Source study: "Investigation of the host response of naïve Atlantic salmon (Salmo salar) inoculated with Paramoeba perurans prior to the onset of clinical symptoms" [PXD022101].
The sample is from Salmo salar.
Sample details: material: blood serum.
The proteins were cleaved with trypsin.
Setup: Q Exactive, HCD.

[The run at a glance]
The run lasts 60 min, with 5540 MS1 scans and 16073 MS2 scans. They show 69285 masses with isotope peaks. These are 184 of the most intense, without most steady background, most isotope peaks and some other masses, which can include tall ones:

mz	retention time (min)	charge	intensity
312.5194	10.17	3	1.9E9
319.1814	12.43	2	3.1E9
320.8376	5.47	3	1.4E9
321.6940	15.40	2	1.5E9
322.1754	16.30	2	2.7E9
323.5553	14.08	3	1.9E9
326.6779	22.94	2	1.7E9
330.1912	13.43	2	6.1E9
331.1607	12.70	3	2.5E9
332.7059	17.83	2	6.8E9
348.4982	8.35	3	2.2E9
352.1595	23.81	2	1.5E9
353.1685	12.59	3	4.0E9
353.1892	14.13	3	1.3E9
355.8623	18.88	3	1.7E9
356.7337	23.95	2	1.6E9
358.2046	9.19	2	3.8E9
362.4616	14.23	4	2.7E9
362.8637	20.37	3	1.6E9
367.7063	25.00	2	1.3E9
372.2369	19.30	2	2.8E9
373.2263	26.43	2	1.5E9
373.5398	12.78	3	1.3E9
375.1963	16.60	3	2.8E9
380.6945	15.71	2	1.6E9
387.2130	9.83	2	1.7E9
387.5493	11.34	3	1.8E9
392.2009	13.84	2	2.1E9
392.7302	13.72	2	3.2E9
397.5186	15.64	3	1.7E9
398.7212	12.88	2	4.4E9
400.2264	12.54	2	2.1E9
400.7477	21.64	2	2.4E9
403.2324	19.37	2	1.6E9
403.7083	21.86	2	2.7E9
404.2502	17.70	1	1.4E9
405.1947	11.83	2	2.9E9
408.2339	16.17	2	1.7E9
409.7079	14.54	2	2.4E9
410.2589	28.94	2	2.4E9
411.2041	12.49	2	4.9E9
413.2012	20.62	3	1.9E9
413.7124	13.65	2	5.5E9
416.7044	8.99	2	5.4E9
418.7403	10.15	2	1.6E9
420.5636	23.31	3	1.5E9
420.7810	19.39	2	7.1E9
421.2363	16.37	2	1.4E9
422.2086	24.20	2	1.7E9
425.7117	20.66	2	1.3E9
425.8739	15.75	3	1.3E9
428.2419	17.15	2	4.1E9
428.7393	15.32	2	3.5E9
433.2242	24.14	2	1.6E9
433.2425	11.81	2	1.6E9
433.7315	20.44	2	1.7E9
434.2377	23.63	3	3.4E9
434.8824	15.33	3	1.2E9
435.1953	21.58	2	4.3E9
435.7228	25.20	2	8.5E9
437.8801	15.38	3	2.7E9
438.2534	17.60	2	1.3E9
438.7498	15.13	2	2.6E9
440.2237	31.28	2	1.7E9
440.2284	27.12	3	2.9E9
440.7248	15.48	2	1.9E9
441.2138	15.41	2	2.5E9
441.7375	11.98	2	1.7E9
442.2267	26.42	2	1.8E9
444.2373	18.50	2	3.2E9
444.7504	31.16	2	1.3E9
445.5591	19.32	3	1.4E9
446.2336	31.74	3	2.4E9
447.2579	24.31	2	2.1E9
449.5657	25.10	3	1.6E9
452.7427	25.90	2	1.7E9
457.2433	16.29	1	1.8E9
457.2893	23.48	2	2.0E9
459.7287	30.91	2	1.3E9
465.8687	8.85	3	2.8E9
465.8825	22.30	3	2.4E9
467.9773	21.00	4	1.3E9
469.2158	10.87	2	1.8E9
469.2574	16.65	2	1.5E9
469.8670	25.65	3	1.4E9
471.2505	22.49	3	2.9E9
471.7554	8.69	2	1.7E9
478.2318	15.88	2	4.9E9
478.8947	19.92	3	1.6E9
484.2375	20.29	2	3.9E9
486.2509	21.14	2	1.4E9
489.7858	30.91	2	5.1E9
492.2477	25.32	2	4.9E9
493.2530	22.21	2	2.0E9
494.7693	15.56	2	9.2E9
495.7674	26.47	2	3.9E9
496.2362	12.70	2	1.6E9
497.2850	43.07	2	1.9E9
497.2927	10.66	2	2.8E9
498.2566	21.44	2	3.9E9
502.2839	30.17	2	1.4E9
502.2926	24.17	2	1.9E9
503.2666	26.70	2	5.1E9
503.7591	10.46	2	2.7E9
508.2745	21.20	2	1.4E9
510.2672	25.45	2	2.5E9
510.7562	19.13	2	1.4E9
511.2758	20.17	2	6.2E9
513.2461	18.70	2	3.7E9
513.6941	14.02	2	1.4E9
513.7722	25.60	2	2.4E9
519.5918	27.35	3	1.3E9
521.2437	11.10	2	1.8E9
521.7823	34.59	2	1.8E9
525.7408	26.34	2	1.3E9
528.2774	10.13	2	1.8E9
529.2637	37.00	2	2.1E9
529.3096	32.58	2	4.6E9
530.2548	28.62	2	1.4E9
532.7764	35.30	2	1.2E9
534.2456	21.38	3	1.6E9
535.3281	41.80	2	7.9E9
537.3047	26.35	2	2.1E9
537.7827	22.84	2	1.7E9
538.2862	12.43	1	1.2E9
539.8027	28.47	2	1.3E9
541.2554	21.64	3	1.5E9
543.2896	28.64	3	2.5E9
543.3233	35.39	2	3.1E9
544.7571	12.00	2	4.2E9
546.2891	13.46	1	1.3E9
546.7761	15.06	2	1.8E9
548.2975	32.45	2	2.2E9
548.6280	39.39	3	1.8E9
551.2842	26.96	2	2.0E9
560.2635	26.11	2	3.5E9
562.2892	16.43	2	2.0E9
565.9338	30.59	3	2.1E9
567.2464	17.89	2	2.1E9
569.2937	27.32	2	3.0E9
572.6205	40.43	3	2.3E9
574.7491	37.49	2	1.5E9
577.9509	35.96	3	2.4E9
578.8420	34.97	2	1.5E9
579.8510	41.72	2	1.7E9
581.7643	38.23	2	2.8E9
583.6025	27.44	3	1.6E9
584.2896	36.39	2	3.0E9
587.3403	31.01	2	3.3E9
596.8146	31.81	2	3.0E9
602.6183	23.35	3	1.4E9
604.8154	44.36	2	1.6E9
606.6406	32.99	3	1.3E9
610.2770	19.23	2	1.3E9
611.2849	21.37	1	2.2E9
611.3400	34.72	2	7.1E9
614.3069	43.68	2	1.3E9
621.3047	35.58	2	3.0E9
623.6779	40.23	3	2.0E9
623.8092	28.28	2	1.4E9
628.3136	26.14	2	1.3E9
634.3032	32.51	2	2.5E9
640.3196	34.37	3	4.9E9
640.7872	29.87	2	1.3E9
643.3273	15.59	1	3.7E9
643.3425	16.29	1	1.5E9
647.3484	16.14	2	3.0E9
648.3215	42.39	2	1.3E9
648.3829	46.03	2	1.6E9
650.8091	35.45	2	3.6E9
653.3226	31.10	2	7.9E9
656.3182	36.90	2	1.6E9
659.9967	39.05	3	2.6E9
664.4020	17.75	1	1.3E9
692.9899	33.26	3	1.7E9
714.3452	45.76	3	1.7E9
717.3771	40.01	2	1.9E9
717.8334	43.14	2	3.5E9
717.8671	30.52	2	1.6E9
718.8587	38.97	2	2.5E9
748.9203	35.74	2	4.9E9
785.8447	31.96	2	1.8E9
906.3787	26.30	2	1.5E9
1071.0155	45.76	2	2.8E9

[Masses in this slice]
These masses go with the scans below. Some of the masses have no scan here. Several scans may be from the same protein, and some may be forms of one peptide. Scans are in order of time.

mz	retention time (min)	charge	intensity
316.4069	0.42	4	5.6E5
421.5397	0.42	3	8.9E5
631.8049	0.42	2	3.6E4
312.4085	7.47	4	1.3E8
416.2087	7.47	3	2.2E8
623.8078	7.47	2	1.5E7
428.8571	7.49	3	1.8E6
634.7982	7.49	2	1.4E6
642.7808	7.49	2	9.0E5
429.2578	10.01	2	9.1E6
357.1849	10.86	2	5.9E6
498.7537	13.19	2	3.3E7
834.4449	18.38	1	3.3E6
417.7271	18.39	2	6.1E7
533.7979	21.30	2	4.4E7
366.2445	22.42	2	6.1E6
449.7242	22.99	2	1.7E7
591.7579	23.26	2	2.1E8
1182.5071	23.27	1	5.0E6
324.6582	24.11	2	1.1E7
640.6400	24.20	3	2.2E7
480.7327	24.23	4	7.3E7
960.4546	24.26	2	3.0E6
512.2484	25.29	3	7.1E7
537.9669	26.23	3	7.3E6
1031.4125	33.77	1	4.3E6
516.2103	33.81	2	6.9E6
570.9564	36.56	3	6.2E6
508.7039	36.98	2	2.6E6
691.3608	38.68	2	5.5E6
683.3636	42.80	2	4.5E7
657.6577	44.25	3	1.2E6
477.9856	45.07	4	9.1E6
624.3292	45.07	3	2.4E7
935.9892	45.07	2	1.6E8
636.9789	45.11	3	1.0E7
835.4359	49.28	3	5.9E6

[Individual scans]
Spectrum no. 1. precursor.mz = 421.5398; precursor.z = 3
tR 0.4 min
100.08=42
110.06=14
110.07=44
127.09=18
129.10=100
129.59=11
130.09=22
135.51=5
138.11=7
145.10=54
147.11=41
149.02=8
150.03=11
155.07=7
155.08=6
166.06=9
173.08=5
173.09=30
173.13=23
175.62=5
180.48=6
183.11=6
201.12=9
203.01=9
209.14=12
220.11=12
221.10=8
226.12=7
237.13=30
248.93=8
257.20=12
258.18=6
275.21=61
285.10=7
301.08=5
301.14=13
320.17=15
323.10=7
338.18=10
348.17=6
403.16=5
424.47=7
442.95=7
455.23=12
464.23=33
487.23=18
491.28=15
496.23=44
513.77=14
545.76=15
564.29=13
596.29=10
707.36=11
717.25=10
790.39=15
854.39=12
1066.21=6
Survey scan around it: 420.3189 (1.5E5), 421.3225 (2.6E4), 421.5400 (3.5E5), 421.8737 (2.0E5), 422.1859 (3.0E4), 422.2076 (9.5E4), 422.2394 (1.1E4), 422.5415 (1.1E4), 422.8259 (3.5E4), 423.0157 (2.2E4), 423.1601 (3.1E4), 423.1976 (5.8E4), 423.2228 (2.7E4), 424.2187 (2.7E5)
Peak labels:
- 147.11: y1 +K
- 275.21: y2 +K
- 138.11: y2^2+
- 491.28: y4 +TD
- 707.36: y6 +SE
- 854.39: y7 +M[Oxidation]
- 496.23: y8^2+ +H
- 545.76: y9^2+ +V
- 596.29: y10^2+ +T
- 173.09: b2 +AT
- 129.10: y1-H2O
- 130.09: y1-NH3
- 257.20: y2-H2O
- 258.18: y2-NH3
- 129.59: y2-NH3^2+
- 790.39: y7-CH4SO
- 464.23: y8-CH4SO^2+
- 487.23: y8-H2O^2+
- 513.77: y9-CH4SO^2+
- 564.29: y10-CH4SO^2+
- 155.08: b2-H2O
- 145.10: a2
- 173.13: int TV-CO
- 183.11: int TV-H2O
- 201.12: int TV
- 209.14: int VH-CO
- 237.13: int VH
- 285.10: int HM[Oxidation]
- 320.17: int TVH-H2O
- 338.18: int TVH
- 110.07: imm. H
Candidates, best first: {"ATVHM[Oxidation]SETDKK": "99%"}
From: Kininogen (LOC106584303, A0A1S3PBB7)

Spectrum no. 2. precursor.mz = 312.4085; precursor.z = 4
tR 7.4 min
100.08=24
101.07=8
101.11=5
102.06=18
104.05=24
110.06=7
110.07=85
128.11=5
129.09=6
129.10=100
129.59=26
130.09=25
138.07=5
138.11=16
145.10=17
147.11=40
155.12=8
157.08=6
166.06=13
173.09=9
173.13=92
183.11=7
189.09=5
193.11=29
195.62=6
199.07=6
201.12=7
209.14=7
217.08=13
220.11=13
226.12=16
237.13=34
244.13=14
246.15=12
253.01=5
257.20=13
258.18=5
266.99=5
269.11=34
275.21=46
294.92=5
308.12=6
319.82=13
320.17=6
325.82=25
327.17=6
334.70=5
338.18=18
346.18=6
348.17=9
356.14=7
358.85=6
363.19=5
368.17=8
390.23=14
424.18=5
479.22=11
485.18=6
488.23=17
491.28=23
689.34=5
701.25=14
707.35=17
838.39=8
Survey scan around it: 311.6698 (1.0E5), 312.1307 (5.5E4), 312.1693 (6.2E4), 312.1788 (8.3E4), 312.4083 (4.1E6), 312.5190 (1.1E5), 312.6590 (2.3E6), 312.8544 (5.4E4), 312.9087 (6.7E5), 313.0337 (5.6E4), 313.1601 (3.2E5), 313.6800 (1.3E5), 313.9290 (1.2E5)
Compared with scan 1, this peptide measures about 15.99 Da lighter. The peaks in common include that scan's b2, y1, y2, y2^2+, y4 and y6. Moved by the same mass, divided by the ion's charge: scan 1's y7 to 838.39, y8^2+ to 488.23.
Peak labels:
- 147.11: y1 +K
- 275.21: y2 +K
- 138.11: y2^2+
- 390.23: y3 +D
- 195.62: y3^2+
- 491.28: y4 +T
- 246.15: y4^2+
- 707.35: y6 +SE
- 838.39: y7 +M
- 488.23: y8^2+ +H
- 325.82: y8^3+
- 358.85: y9^3+ +V
- 173.09: b2 +AT
- 129.10: y1-H2O
- 130.09: y1-NH3
- 257.20: y2-H2O
- 258.18: y2-NH3
- 129.59: y2-NH3^2+
- 689.34: y6-H2O
- 479.22: y8-H2O^2+
- 145.10: a2
- 173.13: int TV-CO
- 183.11: int TV-H2O
- 189.09: int SE-CO
- 199.07: int SE-H2O
- 201.12: int TV
- 209.14: int VH-CO
- 217.08: int SE
- 237.13: int VH
- 244.13: int DK
- 269.11: int HM
- 320.17: int TVH-H2O
- 338.18: int TVH
- 356.14: int HMS
- 368.17: int VHM
- 101.11: imm. K
- 102.06: imm. E
- 104.05: imm. M
- 110.07: imm. H
Candidates, best first: {"ATVHMSETDKK": "99%"}
From: Kininogen (LOC106584303, A0A1S3PBB7)

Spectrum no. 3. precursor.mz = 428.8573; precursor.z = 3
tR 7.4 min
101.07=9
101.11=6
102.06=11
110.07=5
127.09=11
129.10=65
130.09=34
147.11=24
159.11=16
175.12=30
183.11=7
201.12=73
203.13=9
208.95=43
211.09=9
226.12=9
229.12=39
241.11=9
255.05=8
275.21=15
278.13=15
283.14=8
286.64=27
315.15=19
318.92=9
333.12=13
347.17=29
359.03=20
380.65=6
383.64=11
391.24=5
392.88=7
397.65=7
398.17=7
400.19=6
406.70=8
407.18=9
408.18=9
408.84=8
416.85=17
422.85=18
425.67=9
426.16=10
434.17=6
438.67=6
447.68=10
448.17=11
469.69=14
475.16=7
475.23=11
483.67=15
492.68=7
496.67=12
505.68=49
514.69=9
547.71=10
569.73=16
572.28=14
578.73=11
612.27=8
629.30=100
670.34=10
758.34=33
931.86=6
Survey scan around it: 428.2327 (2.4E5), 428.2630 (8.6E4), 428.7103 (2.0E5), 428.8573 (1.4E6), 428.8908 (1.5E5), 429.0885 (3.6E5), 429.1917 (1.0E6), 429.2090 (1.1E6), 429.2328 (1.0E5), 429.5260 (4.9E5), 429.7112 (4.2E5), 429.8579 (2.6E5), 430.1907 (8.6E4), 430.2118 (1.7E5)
Peak labels:
- 147.11: y1 +K
- 275.21: y2 +K
- 438.67: y7^2+
- 397.65: b7^2+
- 448.17: b8^2+ +T
- 505.68: b9^2+ +D
- 569.73: b10^2+ +K
- 129.10: y1-H2O
- 130.09: y1-NH3
- 496.67: b9-H2O^2+
- 422.85: prec-H2O^3+
- 101.11: imm. K
- 110.07: imm. H
Candidates, best first: {"ATVHMSETDKK plus a calcium ion in place of two protons (+37.947 Da), site not determined": "90%"}
From: Kininogen (LOC106584303, A0A1S3PBB7)

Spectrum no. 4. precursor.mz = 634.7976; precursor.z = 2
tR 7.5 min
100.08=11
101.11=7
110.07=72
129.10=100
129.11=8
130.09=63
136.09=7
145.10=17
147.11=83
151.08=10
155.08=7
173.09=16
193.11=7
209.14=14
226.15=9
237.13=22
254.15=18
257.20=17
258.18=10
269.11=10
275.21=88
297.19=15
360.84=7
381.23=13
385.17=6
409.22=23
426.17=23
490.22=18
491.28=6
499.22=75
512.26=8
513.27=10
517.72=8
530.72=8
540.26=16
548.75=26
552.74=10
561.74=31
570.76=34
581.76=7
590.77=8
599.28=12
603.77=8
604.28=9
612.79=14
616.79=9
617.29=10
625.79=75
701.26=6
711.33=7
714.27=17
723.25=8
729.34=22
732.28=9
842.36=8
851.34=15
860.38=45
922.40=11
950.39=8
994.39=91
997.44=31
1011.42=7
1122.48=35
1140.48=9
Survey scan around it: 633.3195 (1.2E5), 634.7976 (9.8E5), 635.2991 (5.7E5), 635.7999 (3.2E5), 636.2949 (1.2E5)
Compared with scan 2, the neutral mass is about 21.98 Da heavier. Recurring here: scan 2's b2, y1 and y2. Shifted by that mass, divided by the ion's charge: that scan's y4 to 513.27, y6 to 729.34, y7 to 860.38, y8^2+ to 499.22.
Peak labels:
- 147.11: y1 +K
- 275.21: y2 +K
- 513.27: y4 +TD[Cation:Na]
- 729.34: y6 +SE
- 860.38: y7 +M
- 997.44: y8 +H
- 499.22: y8^2+
- 548.75: y9^2+ +V
- 599.28: y10^2+ +T
- 173.09: b2 +AT
- 409.22: b4 +VH
- 540.26: b5 +M
- 994.39: b9
- 1122.48: b10 +K
- 561.74: b10^2+
- 129.10: y1-H2O
- 130.09: y1-NH3
- 257.20: y2-H2O
- 258.18: y2-NH3
- 711.33: y6-H2O
- 842.36: y7-H2O
- 490.22: y8-H2O^2+
- 590.77: y10-NH3^2+
- 155.08: b2-H2O
- 254.15: b3-H2O
- 552.74: b10-H2O^2+
- 145.10: a2
- 381.23: a4
- 625.79: prec-H2O^2+
- 209.14: int VH-CO
- 237.13: int VH
- 269.11: int HM
- 101.11: imm. K
- 110.07: imm. H
Candidates, best first: {"ATVHMSETDKK plus a sodium ion in place of a proton (+21.982 Da), site not determined": "90%"}
From: Kininogen (LOC106584303, A0A1S3PBB7)

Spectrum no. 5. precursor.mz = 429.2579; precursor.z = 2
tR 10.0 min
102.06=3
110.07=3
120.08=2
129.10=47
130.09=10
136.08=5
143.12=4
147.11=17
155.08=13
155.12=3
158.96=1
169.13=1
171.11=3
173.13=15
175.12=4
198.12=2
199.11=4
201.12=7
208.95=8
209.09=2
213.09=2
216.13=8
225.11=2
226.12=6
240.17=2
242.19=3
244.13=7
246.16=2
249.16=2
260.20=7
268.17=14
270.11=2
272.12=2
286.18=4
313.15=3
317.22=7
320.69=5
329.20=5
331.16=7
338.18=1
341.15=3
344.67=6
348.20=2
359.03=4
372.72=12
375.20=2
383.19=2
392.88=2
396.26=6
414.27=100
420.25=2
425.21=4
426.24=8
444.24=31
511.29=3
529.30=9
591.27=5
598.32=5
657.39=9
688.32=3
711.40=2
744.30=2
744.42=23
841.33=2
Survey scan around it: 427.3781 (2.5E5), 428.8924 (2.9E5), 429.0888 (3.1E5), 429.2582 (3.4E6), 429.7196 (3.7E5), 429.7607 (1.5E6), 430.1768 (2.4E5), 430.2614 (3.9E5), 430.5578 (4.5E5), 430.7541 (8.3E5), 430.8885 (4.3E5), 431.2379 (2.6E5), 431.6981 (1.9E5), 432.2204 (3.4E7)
Peak labels:
- 147.11: y1 +K
- 260.20: y2 +L
- 317.22: y3 +G
- 414.27: y4 +P
- 529.30: y5 +D
- 657.39: y6 +K
- 329.20: y6^2+
- 744.42: y7 +S
- 372.72: y7^2+
- 201.12: b2 +LS
- 444.24: b4 +KD
- 598.32: b6 +PG
- 711.40: b7 +L
- 129.10: y1-H2O
- 130.09: y1-NH3
- 242.19: y2-H2O
- 396.26: y4-H2O
- 511.29: y5-H2O
- 320.69: y6-NH3^2+
- 426.24: b4-H2O
- 173.13: a2
- 420.25: prec-H2O^2+
- 143.12: int GL-CO
- 155.08: int PG
- 171.11: int GL
- 198.12: int SK-H2O
- 213.09: int DP
- 216.13: int SK
- 244.13: int KD
- 268.17: int PGL
- 270.11: int DPG
- 313.15: int SKD-H2O
- 331.16: int SKD
- 383.19: int DPGL
Candidates, best first: {"LSKDPGLK": "99%"}
From: Protein Z-dependent protease inhibitor (serpina10b, A0A1S3SPJ9)

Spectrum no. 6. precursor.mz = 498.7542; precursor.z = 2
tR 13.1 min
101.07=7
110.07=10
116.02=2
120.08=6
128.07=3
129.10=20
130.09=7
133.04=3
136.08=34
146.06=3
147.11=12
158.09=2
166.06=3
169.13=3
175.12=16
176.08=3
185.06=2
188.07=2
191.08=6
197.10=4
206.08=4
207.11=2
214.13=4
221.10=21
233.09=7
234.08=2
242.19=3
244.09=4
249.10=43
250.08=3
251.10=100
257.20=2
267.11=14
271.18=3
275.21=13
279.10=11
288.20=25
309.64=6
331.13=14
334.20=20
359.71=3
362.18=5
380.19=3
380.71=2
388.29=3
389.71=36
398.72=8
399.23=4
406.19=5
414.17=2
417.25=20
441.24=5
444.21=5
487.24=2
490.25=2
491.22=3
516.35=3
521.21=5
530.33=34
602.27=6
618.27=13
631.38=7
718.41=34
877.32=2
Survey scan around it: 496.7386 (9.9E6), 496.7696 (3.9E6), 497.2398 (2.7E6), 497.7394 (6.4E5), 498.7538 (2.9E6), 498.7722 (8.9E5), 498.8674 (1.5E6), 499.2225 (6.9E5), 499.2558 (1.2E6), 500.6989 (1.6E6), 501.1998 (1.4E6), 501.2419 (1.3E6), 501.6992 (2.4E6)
Peak labels:
- 147.11: y1 +K
- 275.21: y2 +K
- 388.29: y3 +I
- 516.35: y4 +Q
- 631.38: y5 +D
- 718.41: y6 +S
- 359.71: y6^2+
- 441.24: y7^2+ +Y
- 279.10: b2 +DY
- 129.10: y1-H2O
- 130.09: y1-NH3
- 257.20: y2-H2O
- 251.10: a2
- 331.13: int SDQ
- 444.21: int SDQI
- 101.07: imm. Q
- 136.08: imm. Y
Candidates, best first: {"DYSDQIKK": "99%"}
From: Protein Z-dependent protease inhibitor (serpina10b, A0A1S3SPJ9)

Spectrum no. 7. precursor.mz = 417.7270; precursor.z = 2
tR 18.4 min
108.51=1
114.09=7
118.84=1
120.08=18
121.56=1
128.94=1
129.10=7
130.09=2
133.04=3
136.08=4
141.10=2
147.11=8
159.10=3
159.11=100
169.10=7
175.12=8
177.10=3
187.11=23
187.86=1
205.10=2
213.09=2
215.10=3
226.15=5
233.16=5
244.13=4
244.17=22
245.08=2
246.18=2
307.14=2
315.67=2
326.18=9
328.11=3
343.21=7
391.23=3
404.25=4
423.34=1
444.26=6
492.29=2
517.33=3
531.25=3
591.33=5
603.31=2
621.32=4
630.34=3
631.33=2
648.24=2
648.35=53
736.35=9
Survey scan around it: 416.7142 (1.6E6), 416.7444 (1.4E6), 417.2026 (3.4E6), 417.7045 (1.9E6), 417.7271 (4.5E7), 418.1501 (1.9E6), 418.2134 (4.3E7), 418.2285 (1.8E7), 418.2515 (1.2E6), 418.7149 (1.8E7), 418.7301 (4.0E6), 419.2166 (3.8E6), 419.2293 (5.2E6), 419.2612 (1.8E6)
Peak labels:
- 175.12: y1 +R
- 343.21: y3 +PA
- 444.26: y4 +T
- 591.33: y5 +F
- 648.35: y6 +G
- 187.11: b2 +SV
- 244.13: b3 +G
- 326.18: y3-NH3
- 630.34: y6-H2O
- 315.67: y6-H2O^2+
- 169.10: b2-H2O
- 159.11: a2
- 177.10: int GF-CO
- 205.10: int GF
- 120.08: imm. F
Candidates, best first: {"SVGFTPAR": "99%"}
From: Beta-2-microglobulin (B2MG, B9EM81)

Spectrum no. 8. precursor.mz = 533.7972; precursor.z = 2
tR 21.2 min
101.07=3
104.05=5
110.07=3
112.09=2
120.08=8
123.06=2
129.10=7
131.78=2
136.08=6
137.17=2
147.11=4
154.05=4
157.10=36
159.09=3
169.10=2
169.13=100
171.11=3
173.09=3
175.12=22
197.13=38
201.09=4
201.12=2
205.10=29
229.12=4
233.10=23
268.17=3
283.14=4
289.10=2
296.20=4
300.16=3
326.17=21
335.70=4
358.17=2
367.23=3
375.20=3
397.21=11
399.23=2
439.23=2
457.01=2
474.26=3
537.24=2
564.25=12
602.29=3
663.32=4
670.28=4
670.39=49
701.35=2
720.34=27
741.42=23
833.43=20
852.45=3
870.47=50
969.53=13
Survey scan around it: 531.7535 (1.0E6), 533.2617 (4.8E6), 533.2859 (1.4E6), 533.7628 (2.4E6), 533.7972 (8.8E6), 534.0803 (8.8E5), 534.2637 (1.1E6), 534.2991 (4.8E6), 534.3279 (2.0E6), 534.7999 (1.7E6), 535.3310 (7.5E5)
Peak labels:
- 175.12: y1 +R
- 375.20: y3 +AE
- 474.26: y4 +V
- 670.39: y6 +PV
- 335.70: y6^2+
- 741.42: y7 +A
- 870.47: y8 +E
- 969.53: y9 +V
- 197.13: b2 +PV
- 326.17: b3 +E
- 397.21: b4 +A
- 358.17: y3-NH3
- 852.45: y8-H2O
- 169.13: a2
- 169.10: int AP
- 171.11: int VA
- 173.09: int EA-CO
- 201.09: int EA
- 201.12: int VE-CO
- 229.12: int VE
- 268.17: int APV
- 296.20: int PVV
- 300.16: int VEA
- 367.23: int APVV
- 112.09: imm. R-NH3
Candidates, best first: {"PVEAPVVAER": "99%"}
From: Kininogen (LOC106584303, A0A1S3PBB7)

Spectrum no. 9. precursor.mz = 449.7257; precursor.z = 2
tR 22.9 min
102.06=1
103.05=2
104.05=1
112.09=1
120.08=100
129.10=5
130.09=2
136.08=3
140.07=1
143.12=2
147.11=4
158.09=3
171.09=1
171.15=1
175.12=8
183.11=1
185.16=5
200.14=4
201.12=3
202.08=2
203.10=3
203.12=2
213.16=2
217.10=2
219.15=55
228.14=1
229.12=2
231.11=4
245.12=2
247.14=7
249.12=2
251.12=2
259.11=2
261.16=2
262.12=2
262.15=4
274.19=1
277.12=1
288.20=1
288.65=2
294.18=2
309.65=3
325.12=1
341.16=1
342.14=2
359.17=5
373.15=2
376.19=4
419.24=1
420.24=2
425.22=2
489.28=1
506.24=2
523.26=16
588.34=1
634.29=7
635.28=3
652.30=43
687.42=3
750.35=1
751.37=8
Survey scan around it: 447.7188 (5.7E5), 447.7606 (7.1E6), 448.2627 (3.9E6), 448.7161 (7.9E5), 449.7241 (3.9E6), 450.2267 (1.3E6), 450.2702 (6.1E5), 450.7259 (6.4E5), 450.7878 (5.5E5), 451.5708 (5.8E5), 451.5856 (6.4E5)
Peak labels:
- 175.12: y1 +R
- 262.15: y2 +S
- 652.30: y5 +EFN
- 751.37: y6 +V
- 247.14: b2 +FV
- 158.09: y1-NH3
- 245.12: y2-NH3
- 359.17: y3-NH3
- 506.24: y4-NH3
- 634.29: y5-H2O
- 635.28: y5-NH3
- 219.15: a2
- 201.12: int VE-CO
- 202.08: int NS
- 229.12: int VE
- 249.12: int EF-CO
- 259.11: int EF-H2O
- 262.12: int FN
- 277.12: int EF
- 102.06: imm. E
- 112.09: imm. R-NH3
- 120.08: imm. F
Candidates, best first: {"FVEFNSR": "99%"}
From: Kininogen (LOC106584303, A0A1S3PBB7)

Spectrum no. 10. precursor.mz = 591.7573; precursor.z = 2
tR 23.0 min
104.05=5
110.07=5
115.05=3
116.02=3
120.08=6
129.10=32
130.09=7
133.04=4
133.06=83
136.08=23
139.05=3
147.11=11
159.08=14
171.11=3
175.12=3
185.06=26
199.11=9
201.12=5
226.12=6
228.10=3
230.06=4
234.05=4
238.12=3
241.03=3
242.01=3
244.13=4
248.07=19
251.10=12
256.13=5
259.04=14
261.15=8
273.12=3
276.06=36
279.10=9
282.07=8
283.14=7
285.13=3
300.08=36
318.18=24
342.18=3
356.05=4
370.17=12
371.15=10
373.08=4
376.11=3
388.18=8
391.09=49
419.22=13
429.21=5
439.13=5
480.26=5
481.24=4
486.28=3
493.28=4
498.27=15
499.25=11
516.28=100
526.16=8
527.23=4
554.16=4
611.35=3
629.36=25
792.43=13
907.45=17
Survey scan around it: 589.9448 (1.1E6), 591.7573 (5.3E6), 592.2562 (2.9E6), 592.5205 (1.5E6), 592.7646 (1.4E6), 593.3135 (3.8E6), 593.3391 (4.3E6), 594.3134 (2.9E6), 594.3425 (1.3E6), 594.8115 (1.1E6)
Peak labels:
- 147.11: y1 +K
- 261.15: y2 +N
- 318.18: y3 +G
- 419.22: y4 +T
- 516.28: y5 +P
- 629.36: y6 +L
- 792.43: y7 +Y
- 907.45: y8 +D
- 276.06: b2 +DC[Carbamidomethyl]
- 391.09: b3 +D
- 554.16: b4 +Y
- 129.10: y1-H2O
- 130.09: y1-NH3
- 244.13: y2-NH3
- 498.27: y5-H2O
- 499.25: y5-NH3
- 611.35: y6-H2O
- 373.08: b3-H2O
- 248.07: a2
- 526.16: a4
- 159.08: int TG
- 171.11: int PT-CO
- 199.11: int PT
- 238.12: int PTG-H2O
- 251.10: int DY-CO
- 256.13: int PTG
- 273.12: int TGN
- 279.10: int DY
- 370.17: int PTGN
- 439.13: int C[Carbamidomethyl]DY
- 133.04: imm. C(cam)
- 136.08: imm. Y
Candidates, best first: {"DC[Carbamidomethyl]DYLPTGNK": "99%"}
From: Kininogen (LOC106584303, A0A1S3PBB7)

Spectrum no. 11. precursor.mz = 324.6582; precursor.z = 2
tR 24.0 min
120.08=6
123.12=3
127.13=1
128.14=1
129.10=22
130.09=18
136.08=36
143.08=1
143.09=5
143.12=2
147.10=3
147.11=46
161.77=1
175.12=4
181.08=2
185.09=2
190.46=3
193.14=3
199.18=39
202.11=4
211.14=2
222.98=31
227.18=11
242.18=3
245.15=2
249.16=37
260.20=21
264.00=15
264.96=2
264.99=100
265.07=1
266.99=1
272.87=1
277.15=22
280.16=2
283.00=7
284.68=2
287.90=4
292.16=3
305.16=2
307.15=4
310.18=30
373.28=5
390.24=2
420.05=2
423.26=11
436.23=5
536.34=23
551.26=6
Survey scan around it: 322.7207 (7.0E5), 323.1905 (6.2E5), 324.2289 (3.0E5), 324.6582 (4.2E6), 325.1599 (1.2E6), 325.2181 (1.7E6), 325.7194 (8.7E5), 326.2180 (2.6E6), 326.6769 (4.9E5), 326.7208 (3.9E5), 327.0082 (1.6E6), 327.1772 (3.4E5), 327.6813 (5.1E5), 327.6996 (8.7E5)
Peak labels: no assignments
Candidates, best first: unknown

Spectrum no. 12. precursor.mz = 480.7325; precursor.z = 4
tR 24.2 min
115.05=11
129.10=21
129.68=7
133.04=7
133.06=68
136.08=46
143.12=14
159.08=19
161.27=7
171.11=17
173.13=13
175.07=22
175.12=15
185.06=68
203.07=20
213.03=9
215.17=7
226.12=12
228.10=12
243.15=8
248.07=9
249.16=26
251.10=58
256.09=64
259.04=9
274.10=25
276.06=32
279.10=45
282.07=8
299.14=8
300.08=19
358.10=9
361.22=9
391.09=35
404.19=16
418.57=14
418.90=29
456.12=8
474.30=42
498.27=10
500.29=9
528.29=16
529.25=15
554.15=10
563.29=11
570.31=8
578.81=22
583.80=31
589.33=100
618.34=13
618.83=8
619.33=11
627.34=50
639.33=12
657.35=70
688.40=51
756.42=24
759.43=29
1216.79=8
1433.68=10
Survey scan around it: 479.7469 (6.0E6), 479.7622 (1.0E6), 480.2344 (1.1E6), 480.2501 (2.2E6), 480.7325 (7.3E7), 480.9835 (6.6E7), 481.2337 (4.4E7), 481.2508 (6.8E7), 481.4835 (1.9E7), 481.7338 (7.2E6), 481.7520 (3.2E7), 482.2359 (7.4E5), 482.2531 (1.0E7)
Against scan 10, the neutral mass is about 737.40 Da heavier. Shared peaks include scan 10's b2, b3 and b4.
Peak labels:
- 404.19: y3 +PC[Carbamidomethyl]K
- 657.35: y5 +PR
- 756.42: y6 +V
- 528.29: y9^2+ +GNK
- 578.81: y10^2+ +T
- 627.34: y11^2+ +P
- 418.57: y11^3+
- 276.06: b2 +DC[Carbamidomethyl]
- 391.09: b3 +D
- 554.15: b4 +Y
- 129.10: y1-H2O
- 618.34: y11-H2O^2+
- 618.83: y11-NH3^2+
- 248.07: a2
- 498.27: int PTGNK
- 133.04: imm. C(cam)
- 136.08: imm. Y
- 619.33: y11-NH3^2+ iso1
Candidates, best first: {"DC[Carbamidomethyl]DYLPTGNKVPRPC[Carbamidomethyl]K": "99%"}
From: Kininogen (LOC106584303, A0A1S3PBB7)

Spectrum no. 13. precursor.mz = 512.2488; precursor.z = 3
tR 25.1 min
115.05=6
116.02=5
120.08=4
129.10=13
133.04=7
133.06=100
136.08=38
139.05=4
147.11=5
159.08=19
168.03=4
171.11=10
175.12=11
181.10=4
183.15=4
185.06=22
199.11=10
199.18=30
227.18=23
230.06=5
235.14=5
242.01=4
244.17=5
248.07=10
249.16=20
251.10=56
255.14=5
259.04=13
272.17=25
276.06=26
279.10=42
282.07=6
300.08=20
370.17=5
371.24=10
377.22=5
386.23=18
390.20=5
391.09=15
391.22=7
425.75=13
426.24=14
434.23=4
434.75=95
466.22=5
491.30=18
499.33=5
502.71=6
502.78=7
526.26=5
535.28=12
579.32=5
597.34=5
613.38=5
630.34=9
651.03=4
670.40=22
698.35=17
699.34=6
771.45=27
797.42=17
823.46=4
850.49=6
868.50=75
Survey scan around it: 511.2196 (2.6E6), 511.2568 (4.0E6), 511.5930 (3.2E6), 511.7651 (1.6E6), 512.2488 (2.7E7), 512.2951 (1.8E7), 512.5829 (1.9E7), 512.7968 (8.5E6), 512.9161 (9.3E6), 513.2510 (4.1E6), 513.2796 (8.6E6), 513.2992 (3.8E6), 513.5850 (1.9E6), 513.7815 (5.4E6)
Relative to scan 10, this peptide measures about 352.22 Da heavier. Shared peaks include scan 10's b2 and b3. Moved by the same mass: scan 10's y1 to 499.33 (y4 here), y2 to 613.38 (y5 here), y3 to 670.40 (y6 here), y4 to 771.45 (y7 here), y5 to 868.50 (y8 here).
Peak labels:
- 175.12: y1 +R
- 272.17: y2 +P
- 371.24: y3 +V
- 499.33: y4 +K
- 613.38: y5 +N
- 670.40: y6 +G
- 771.45: y7 +T
- 386.23: y7^2+
- 868.50: y8 +P
- 434.75: y8^2+
- 491.30: y9^2+ +L
- 630.34: y11^2+ +DY
- 276.06: b2 +DC[Carbamidomethyl]
- 391.09: b3 +D
- 255.14: y2-NH3
- 377.22: y7-H2O^2+
- 850.49: y8-H2O
- 425.75: y8-H2O^2+
- 426.24: y8-NH3^2+
- 248.07: a2
- 159.08: int TG
- 171.11: int PT-CO
- 181.10: int PT-H2O
- 199.11: int PT
- 251.10: int DY-CO
- 279.10: int DY
- 370.17: int PTGN
- 597.34: int PTGNKV
- 133.04: imm. C(cam)
- 136.08: imm. Y
Candidates, best first: {"DC[Carbamidomethyl]DYLPTGNKVPR": "99%"}
From: Kininogen (LOC106584303, A0A1S3PBB7)

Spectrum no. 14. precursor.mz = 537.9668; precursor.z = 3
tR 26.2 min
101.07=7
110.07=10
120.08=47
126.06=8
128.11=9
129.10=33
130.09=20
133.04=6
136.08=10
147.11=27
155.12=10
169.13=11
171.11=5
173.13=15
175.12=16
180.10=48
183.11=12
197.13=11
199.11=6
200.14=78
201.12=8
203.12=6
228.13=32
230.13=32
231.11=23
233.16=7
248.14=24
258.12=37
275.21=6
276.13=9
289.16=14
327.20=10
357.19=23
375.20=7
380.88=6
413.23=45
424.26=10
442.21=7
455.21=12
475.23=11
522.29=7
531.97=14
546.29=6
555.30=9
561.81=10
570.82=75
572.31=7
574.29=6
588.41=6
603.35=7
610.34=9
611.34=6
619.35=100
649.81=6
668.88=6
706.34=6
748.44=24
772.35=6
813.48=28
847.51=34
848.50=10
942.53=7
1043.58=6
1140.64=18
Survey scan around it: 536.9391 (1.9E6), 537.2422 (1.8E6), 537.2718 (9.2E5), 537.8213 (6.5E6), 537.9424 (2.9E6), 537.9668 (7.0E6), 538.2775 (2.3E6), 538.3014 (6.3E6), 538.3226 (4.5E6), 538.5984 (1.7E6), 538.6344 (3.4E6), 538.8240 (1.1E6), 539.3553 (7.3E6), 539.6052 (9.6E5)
Peak labels:
- 147.11: y1 +K
- 572.31: y5
- 942.53: y8 +TLR
- 1043.58: y9 +T
- 522.29: y9^2+
- 1140.64: y10 +P
- 570.82: y10^2+
- 619.35: y11^2+ +P
- 413.23: y11^3+
- 276.13: b2 +QF
- 375.20: b3 +V
- 129.10: y1-H2O
- 130.09: y1-NH3
- 561.81: y10-H2O^2+
- 610.34: y11-H2O^2+
- 258.12: b2-H2O
- 357.19: b3-H2O
- 101.07: a1
- 248.14: a2
- 531.97: prec-H2O^3+
- 169.13: int VP-CO
- 171.11: int PT-CO
- 197.13: int VP
- 199.11: int PT
- 120.08: imm. F
Candidates, best first: {"QFVPPTTLRPAQEK": "99%"}
From: Kininogen (LOC106584303, A0A1S3PBB7)

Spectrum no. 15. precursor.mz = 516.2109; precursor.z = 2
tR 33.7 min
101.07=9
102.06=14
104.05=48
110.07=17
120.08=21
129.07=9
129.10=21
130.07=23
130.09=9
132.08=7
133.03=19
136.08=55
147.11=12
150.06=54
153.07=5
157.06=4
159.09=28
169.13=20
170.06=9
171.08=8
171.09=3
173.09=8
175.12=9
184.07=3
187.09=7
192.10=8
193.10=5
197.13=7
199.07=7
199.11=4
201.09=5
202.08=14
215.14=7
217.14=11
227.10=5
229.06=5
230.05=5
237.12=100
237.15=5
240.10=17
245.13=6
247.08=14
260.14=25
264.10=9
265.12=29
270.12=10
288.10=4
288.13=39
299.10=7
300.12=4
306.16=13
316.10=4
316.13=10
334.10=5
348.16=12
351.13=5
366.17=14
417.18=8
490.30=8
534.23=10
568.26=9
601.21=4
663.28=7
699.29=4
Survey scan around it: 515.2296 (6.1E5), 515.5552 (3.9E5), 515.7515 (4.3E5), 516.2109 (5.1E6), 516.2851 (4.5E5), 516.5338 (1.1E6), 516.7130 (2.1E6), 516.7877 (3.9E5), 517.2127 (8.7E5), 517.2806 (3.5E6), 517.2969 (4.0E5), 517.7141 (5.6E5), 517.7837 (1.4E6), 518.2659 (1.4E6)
Peak labels:
- 150.06: y1 +M
- 264.10: y2 +N
- 351.13: y3 +S
- 265.12: b2 +TY
- 366.17: b3 +T
- 247.08: y2-NH3
- 334.10: y3-NH3
- 348.16: b3-H2O
- 534.23: b4-H2O
- 663.28: b5-H2O
- 237.12: a2
- 184.07: int SN-H2O
- 202.08: int SN
- 260.14: int TW-CO
- 270.12: int TW-H2O
- 288.13: int TW
- 316.13: int WE
- 417.18: int TWE
- 102.06: imm. E
- 104.05: imm. M
- 136.08: imm. Y
- 159.09: imm. W
Candidates, best first: {"TYTWESNM": "95%"}
From: a variant or close relative of Beta-2-microglobulin (B2MG, B9EM81)

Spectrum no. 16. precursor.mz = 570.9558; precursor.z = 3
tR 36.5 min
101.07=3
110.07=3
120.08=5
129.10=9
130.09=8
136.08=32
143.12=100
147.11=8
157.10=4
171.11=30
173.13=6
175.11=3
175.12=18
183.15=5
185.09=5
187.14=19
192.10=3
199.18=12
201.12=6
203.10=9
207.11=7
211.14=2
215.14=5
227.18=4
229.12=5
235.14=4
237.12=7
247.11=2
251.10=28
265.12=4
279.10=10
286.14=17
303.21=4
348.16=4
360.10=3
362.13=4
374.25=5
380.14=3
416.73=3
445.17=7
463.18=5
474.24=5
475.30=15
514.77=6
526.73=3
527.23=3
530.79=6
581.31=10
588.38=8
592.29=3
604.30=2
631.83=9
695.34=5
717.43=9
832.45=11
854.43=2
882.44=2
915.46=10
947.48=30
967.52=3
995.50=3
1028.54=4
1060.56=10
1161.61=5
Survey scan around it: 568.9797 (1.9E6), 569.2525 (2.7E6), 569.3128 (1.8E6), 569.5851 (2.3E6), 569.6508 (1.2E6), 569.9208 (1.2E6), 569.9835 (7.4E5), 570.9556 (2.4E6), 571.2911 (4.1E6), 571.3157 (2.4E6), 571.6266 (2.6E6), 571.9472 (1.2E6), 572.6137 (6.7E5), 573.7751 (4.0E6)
Peak labels:
- 175.12: y1 +R
- 303.21: y2 +K
- 374.25: y3 +A
- 475.30: y4 +T
- 588.38: y5 +I
- 717.43: y6 +E
- 832.45: y7 +D
- 416.73: y7^2+
- 947.48: y8 +D
- 474.24: y8^2+
- 1060.56: y9 +I
- 530.79: y9^2+
- 1161.61: y10 +T
- 581.31: y10^2+
- 631.83: y11^2+ +T
- 171.11: b2 +GL
- 286.14: b3 +D
- 143.12: a2
- 175.11: int TT-CO
- 185.09: int TT-H2O
- 187.14: int TI-CO
- 201.12: int LD-CO
- 203.10: int TT
- 215.14: int TI
- 229.12: int LD
- 237.12: int YT-CO
- 247.11: int YT-H2O
- 251.10: int DY-CO
- 265.12: int YT
- 279.10: int DY
- 360.10: int DDE
- 362.13: int DYT-H2O
- 380.14: int DYT
- 136.08: imm. Y
Candidates, best first: {"GLDYTTIDDEITAKR": "99%"}
From: Protein Z-dependent protease inhibitor (serpina10b, A0A1S3SPJ9)

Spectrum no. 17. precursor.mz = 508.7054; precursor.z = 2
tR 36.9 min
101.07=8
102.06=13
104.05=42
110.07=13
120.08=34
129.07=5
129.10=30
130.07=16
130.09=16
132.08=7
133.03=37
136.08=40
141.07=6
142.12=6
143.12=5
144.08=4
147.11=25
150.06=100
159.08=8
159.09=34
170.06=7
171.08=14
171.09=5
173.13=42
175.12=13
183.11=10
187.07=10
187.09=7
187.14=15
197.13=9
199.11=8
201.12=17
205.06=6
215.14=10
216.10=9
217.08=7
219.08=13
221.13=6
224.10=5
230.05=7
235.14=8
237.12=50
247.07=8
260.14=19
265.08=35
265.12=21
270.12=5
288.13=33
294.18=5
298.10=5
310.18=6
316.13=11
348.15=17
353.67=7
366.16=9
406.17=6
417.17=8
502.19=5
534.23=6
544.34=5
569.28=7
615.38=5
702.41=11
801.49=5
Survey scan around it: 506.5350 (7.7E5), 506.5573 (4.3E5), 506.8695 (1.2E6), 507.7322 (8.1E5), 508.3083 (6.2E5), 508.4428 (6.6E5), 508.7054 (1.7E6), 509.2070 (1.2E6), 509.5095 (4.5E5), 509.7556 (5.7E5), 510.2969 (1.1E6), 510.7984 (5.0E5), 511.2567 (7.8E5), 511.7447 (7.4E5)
Peak labels:
- 150.06: y1 +M
- 265.08: y2 +D
- 265.12: b2 +TY
- 366.16: b3 +T
- 247.07: y2-H2O
- 348.15: b3-H2O
- 534.23: b4-H2O
- 237.12: a2
- 502.19: int WEAD
- 102.06: imm. E
- 104.05: imm. M
- 136.08: imm. Y
- 159.09: imm. W
Candidates, best first: {"TYTWEADM": "35%", "anything else": "65%"}
From: Beta-2-microglobulin (B2MG, B9EM81), if the peptide is right

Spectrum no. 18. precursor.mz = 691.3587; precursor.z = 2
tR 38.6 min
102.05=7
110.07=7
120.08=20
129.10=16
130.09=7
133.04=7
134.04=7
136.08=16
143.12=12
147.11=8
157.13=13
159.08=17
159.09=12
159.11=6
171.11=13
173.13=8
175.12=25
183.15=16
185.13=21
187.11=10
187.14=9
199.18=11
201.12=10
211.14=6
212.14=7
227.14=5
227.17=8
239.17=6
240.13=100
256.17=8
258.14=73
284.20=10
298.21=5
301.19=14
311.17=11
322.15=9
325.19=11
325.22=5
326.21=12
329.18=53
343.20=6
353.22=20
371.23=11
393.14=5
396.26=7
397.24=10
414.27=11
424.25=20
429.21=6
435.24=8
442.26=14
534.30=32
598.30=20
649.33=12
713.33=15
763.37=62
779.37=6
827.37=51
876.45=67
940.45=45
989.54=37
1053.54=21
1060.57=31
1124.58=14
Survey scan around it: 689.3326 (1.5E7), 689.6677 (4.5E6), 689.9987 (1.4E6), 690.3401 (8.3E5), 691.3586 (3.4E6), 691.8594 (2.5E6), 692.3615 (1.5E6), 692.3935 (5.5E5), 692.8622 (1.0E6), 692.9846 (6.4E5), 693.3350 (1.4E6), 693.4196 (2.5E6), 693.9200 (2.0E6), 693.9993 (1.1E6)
Peak labels:
- 175.12: y1 +R
- 322.15: y2 +M[Oxidation]
- 435.24: y3 +I
- 598.30: y4 +Y
- 713.33: y5 +D
- 827.37: y6 +N
- 940.45: y7 +I
- 1053.54: y8 +L
- 1124.58: y9 +A
- 159.08: b2 +AS
- 258.14: b3 +V
- 329.18: b4 +A
- 442.26: b5 +L
- 1060.57: b10
- 534.30: y4-CH4SO
- 649.33: y5-CH4SO
- 763.37: y6-CH4SO
- 876.45: y7-CH4SO
- 989.54: y8-CH4SO
- 240.13: b3-H2O
- 311.17: b4-H2O
- 424.25: b5-H2O
- 301.19: a4
- 414.27: a5
- 143.12: int VA-CO
- 157.13: int AL-CO
- 159.11: int SV-CO
- 171.11: int VA
- 185.13: int AL
- 187.11: int SV
- 199.18: int LI-CO
- 227.17: int LI
- 284.20: int VAL
- 298.21: int ALI
- 393.14: int NDY
- 136.08: imm. Y
Candidates, best first: {"ASVALINDYIM[Oxidation]R": "99%"}
From: Protein Z-dependent protease inhibitor (serpina10b, A0A1S3SPJ9)

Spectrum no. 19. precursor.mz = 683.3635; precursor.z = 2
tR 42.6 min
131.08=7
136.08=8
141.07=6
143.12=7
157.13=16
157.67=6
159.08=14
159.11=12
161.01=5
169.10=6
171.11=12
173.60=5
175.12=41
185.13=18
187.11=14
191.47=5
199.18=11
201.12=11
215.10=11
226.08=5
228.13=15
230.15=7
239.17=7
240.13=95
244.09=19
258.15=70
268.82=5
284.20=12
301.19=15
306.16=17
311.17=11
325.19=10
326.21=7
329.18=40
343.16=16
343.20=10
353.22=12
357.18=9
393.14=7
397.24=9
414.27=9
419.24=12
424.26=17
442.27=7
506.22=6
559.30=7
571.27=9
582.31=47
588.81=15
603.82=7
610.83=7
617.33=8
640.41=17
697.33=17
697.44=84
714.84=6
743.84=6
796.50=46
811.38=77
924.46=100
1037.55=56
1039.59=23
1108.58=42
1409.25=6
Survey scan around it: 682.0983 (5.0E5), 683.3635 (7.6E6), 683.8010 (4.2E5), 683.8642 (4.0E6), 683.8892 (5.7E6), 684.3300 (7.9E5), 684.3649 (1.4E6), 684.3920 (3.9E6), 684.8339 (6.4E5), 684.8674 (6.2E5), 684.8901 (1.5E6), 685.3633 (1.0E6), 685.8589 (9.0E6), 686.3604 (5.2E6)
Against scan 18, this peptide measures about 15.99 Da lighter. Shared peaks include scan 18's b2, b3, b4 and y1. Moved by the same mass: scan 18's y2 to 306.16, y3 to 419.24, y4 to 582.31, y5 to 697.33, y6 to 811.38.
Peak labels:
- 175.12: y1 +R
- 306.16: y2 +M
- 419.24: y3 +I
- 582.31: y4 +Y
- 697.33: y5 +D
- 811.38: y6 +N
- 924.46: y7 +I
- 1037.55: y8 +L
- 1108.58: y9 +A
- 159.08: b2 +AS
- 258.15: b3 +V
- 329.18: b4 +A
- 141.07: b2-H2O
- 240.13: b3-H2O
- 311.17: b4-H2O
- 424.26: b5-H2O
- 131.08: a2
- 230.15: a3
- 301.19: a4
- 143.12: int VA-CO
- 157.13: int AL-CO
- 159.11: int SV-CO
- 169.10: int SV-H2O
- 171.11: int VA
- 185.13: int AL
- 187.11: int SV
- 228.13: int IN
- 284.20: int VAL
- 343.16: int IND
- 393.14: int NDY
- 136.08: imm. Y
Candidates, best first: {"ASVALINDYIMR": "99%"}
From: Protein Z-dependent protease inhibitor (serpina10b, A0A1S3SPJ9)
Likely also present: VDINEVGPLALAR/2 at m/z 683.89, with b2 215.10, b5 571.27, y6 640.41, y7 697.44, y8 796.50, y10 1039.59

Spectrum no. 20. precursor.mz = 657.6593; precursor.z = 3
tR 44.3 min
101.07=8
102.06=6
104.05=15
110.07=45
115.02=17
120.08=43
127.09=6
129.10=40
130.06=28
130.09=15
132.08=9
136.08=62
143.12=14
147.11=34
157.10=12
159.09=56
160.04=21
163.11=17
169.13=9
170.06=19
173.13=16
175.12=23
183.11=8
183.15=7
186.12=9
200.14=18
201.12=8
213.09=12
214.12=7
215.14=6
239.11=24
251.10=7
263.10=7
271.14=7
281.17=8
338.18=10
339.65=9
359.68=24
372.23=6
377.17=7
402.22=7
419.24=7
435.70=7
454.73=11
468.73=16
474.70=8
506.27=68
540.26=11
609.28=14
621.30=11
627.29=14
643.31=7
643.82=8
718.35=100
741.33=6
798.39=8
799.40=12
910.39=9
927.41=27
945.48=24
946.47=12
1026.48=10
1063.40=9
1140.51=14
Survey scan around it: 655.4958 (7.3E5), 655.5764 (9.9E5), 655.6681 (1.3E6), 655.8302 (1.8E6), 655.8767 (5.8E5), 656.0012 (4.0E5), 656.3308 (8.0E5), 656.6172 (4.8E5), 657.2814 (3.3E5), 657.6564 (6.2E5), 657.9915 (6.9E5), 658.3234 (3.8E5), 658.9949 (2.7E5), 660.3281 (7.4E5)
Peak labels:
- 175.12: y1 +R
- 419.24: y3 +PF
- 506.27: y4 +S
- 621.30: y5 +D
- 718.35: y6 +P
- 359.68: y6^2+
- 945.48: y8 +NI
- 239.11: b2 +HT
- 338.18: b3 +V
- 540.26: b5 +MA
- 627.29: b6 +S
- 435.70: b8^2+ +WG
- 927.41: b9 +G
- 1026.48: b10 +V
- 1140.51: b11 +N
- 402.22: y3-NH3
- 609.28: b6-H2O
- 129.10: int GV-CO
- 157.10: int GV
- 173.13: int TV-CO
- 183.11: int TV-H2O
- 186.12: int VN-CO
- 201.12: int TV
- 213.09: int PD
- 214.12: int VN
- 271.14: int GVN
- 104.05: imm. M
- 110.07: imm. H
- 120.08: imm. F
- 159.09: imm. W
Candidates, best first: {"HTVMASWGGVNIPDSPFR": "90%"}
From: Filamin-A isoform X1 (LOC100380643, A0A1S3LGS3)

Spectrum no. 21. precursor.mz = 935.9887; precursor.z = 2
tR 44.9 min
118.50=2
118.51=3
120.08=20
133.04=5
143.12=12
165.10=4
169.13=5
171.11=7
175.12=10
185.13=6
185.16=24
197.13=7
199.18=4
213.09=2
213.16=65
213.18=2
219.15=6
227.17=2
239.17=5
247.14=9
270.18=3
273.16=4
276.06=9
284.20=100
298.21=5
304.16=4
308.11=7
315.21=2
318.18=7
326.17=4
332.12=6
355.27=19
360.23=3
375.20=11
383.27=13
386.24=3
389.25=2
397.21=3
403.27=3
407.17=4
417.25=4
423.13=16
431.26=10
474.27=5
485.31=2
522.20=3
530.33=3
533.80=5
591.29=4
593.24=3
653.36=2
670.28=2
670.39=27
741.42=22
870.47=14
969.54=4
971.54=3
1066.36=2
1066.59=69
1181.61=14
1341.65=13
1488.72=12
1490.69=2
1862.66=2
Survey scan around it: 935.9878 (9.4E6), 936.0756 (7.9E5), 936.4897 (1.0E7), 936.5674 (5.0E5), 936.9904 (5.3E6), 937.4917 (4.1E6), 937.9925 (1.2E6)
Relative to scan 8, the neutral mass is about 804.38 Da heavier. Shared peaks include scan 8's y1, y3, y4, y6, y7, y8 and y9.
Peak labels:
- 175.12: y1 +R
- 304.16: y2 +E
- 375.20: y3 +A
- 474.27: y4 +V
- 670.39: y6 +PV
- 741.42: y7 +A
- 870.47: y8 +E
- 969.54: y9 +V
- 1066.59: y10 +P
- 533.80: y10^2+
- 1181.61: y11 +D
- 1341.65: y12 +C[Carbamidomethyl]
- 1488.72: y13 +F
- 213.16: b2 +VL
- 284.20: b3 +A
- 383.27: b4 +V
- 530.33: b5 +F
- 653.36: y6-NH3
- 185.16: a2
- 355.27: a4
- 143.12: int AV-CO
- 169.13: int PV-CO
- 171.11: int AV
- 185.13: int LA
- 197.13: int PV
- 213.09: int DP
- 219.15: int VF-CO
- 247.14: int VF
- 270.18: int VVA
- 276.06: int C[Carbamidomethyl]D
- 308.11: int FC[Carbamidomethyl]
- 318.18: int AVF
- 326.17: int PVE
- 397.21: int PVEA
- 407.17: int VFC[Carbamidomethyl]
- 423.13: int FC[Carbamidomethyl]D
- 431.26: int LAVF
- 522.20: int VFC[Carbamidomethyl]D
- 120.08: imm. F
- 133.04: imm. C(cam)
Candidates, best first: {"VLAVFC[Carbamidomethyl]DPVEAPVVAER": "99%"}
From: Kininogen (LOC106584303, A0A1S3PBB7)

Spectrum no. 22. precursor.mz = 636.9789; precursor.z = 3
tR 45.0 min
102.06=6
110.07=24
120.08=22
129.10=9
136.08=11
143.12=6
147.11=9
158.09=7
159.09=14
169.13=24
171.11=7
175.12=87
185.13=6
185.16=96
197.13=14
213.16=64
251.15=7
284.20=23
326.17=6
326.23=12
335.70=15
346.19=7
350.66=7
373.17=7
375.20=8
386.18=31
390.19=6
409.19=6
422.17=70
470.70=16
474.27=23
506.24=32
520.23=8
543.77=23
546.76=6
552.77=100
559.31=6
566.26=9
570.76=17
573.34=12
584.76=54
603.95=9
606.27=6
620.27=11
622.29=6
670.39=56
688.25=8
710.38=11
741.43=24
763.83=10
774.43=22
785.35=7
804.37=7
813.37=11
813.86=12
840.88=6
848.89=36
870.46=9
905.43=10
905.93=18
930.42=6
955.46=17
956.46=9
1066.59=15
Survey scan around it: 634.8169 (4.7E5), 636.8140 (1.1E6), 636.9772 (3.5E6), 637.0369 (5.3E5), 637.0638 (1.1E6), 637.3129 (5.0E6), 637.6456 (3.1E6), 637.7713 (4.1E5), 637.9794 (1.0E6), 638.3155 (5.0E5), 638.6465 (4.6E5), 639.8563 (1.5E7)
Compared with scan 21, the neutral mass is about 37.95 Da heavier. The peaks in common include that scan's b3, y1, y3, y4, y6, y7, y8 and y10.
Peak labels:
- 175.12: y1 +R
- 375.20: y3 +AE
- 474.27: y4 +V
- 573.34: y5 +V
- 670.39: y6 +P
- 335.70: y6^2+
- 741.43: y7 +A
- 870.46: y8 +E
- 1066.59: y10 +PV
- 763.83: y13^2+ +FC[Carbamidomethyl]D[Cation:Ca]
- 813.37: y14^2+ +V
- 848.89: y15^2+ +A
- 566.26: y15^3+
- 905.43: y16^2+ +L
- 603.95: y16^3+
- 213.16: b2 +VL
- 284.20: b3 +A
- 158.09: y1-NH3
- 804.37: y14-H2O^2+
- 185.16: a2
- 143.12: int AV-CO
- 169.13: int PV-CO
- 171.11: int AV
- 185.13: int LA
- 197.13: int PV
- 326.17: int PVE
- 102.06: imm. E
- 120.08: imm. F
- 905.93: y16^2+ iso1
Candidates, best first: {"VLAVFC[Carbamidomethyl]DPVEAPVVAER with a calcium ion in place of two protons (+37.947 Da) (unlocalised)": "90%"}
From: Kininogen (LOC106584303, A0A1S3PBB7)

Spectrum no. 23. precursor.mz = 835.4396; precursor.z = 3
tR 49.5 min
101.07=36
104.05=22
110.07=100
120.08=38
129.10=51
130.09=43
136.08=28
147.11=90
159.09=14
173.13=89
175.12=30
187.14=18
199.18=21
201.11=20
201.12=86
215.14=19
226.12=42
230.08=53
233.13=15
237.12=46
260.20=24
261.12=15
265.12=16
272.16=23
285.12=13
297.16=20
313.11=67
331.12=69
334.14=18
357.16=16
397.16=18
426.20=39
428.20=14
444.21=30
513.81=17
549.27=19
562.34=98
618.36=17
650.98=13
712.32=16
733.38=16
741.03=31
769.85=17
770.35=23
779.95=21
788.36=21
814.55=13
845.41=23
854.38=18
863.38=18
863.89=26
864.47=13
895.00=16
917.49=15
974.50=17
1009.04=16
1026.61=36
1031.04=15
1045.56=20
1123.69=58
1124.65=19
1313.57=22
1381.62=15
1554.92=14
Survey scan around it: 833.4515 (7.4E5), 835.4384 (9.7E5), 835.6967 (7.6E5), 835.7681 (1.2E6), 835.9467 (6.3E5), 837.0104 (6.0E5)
Peak labels:
- 147.11: y1 +K
- 260.20: y2 +L
- 187.14: y3^2+ +L
- 814.55: y7
- 1026.61: y9 +PD
- 513.81: y9^2+
- 1123.69: y10 +P
- 562.34: y10^2+
- 974.50: y17^2+
- 1031.04: y18^2+ +I
- 230.08: b2 +DN
- 331.12: b3 +T
- 444.21: b4 +L
- 854.38: b7 +IC[Carbamidomethyl]H
- 1381.62: b12
- 788.36: b14^2+ +PP
- 129.10: y1-H2O
- 130.09: y1-NH3
- 313.11: b3-H2O
- 426.20: b4-H2O
- 173.13: int IS-CO
- 201.12: int IS
- 215.14: int TL
- 397.16: int C[Carbamidomethyl]HV
- 101.07: imm. Q
- 110.07: imm. H
- 120.08: imm. F
Candidates, best first: {"DNTLIC[Carbamidomethyl]HVSGFHPPDISIQLLK": "99%"}
From: a variant or close relative of Beta-2-microglobulin (B2MG, B9EM81)

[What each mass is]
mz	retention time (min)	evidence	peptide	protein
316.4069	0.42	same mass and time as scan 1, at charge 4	ATVHM[Oxidation]SETDKK	LOC106584303
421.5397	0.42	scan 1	ATVHM[Oxidation]SETDKK	LOC106584303
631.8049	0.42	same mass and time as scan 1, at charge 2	ATVHM[Oxidation]SETDKK	LOC106584303
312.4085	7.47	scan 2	ATVHMSETDKK	LOC106584303
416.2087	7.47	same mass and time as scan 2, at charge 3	ATVHMSETDKK	LOC106584303
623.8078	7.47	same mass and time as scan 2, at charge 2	ATVHMSETDKK	LOC106584303
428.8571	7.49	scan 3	ATVHMSETDKK with a calcium ion in place of two protons (+37.947 Da); the site is not settled	LOC106584303
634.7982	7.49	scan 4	ATVHMSETDKK plus a sodium ion in place of a proton (+21.982 Da), site not determined	LOC106584303
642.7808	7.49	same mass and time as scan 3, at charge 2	ATVHMSETDKK + a calcium ion in place of two protons (+37.947 Da) (site open)	LOC106584303
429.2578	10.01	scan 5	LSKDPGLK	serpina10b
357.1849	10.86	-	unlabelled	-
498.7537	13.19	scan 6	DYSDQIKK	serpina10b
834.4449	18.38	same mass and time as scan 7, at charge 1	SVGFTPAR	B2MG
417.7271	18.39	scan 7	SVGFTPAR	B2MG
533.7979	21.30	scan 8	PVEAPVVAER	LOC106584303
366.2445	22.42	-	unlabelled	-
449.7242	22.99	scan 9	FVEFNSR	LOC106584303
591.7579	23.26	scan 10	DC[Carbamidomethyl]DYLPTGNK	LOC106584303
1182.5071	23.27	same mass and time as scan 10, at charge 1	DC[Carbamidomethyl]DYLPTGNK	LOC106584303
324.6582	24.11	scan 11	unlabelled	-
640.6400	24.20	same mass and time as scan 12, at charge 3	DC[Carbamidomethyl]DYLPTGNKVPRPC[Carbamidomethyl]K	LOC106584303
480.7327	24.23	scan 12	DC[Carbamidomethyl]DYLPTGNKVPRPC[Carbamidomethyl]K	LOC106584303
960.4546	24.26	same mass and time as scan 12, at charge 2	DC[Carbamidomethyl]DYLPTGNKVPRPC[Carbamidomethyl]K	LOC106584303
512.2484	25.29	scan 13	DC[Carbamidomethyl]DYLPTGNKVPR	LOC106584303
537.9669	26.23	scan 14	QFVPPTTLRPAQEK	LOC106584303
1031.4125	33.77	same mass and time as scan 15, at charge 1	TYTWESNM	a variant or close relative of B2MG
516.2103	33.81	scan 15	TYTWESNM	a variant or close relative of B2MG
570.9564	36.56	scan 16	GLDYTTIDDEITAKR	serpina10b
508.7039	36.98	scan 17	TYTWEADM (only a guess)	B2MG, if the peptide is right
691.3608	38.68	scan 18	ASVALINDYIM[Oxidation]R	serpina10b
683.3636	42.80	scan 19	ASVALINDYIMR	serpina10b
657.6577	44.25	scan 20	HTVMASWGGVNIPDSPFR	Filamin-A isoform X1 (A0A1S3LGS3)
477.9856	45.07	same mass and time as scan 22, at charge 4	VLAVFC[Carbamidomethyl]DPVEAPVVAER + a calcium ion in place of two protons (+37.947 Da) (site open)	LOC106584303
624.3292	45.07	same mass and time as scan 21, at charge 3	VLAVFC[Carbamidomethyl]DPVEAPVVAER	LOC106584303
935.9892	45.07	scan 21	VLAVFC[Carbamidomethyl]DPVEAPVVAER	LOC106584303
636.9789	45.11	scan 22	VLAVFC[Carbamidomethyl]DPVEAPVVAER with a calcium ion in place of two protons (+37.947 Da) (unlocalised)	LOC106584303
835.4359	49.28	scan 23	DNTLIC[Carbamidomethyl]HVSGFHPPDISIQLLK	a variant or close relative of B2MG

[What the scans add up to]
- Scans 1, 2, 3, 4, 8, 9, 10, 12, 13, 14, 21 and 22: 8 peptides of Kininogen (LOC106584303, A0A1S3PBB7). These scans cover residues 81-87, 101-144 and 341-354 of its 375 residues.
- Scans 5, 6, 16, 18 and 19: 4 peptides of Protein Z-dependent protease inhibitor (serpina10b, A0A1S3SPJ9). These scans cover residues 135-142, 158-169, 265-279 and 329-336 of its 402 residues.
- Scans 7, 15 and 23: 3 peptides of Beta-2-microglobulin (B2MG, B9EM81) or of its close relatives. Scan 17 may belong here too.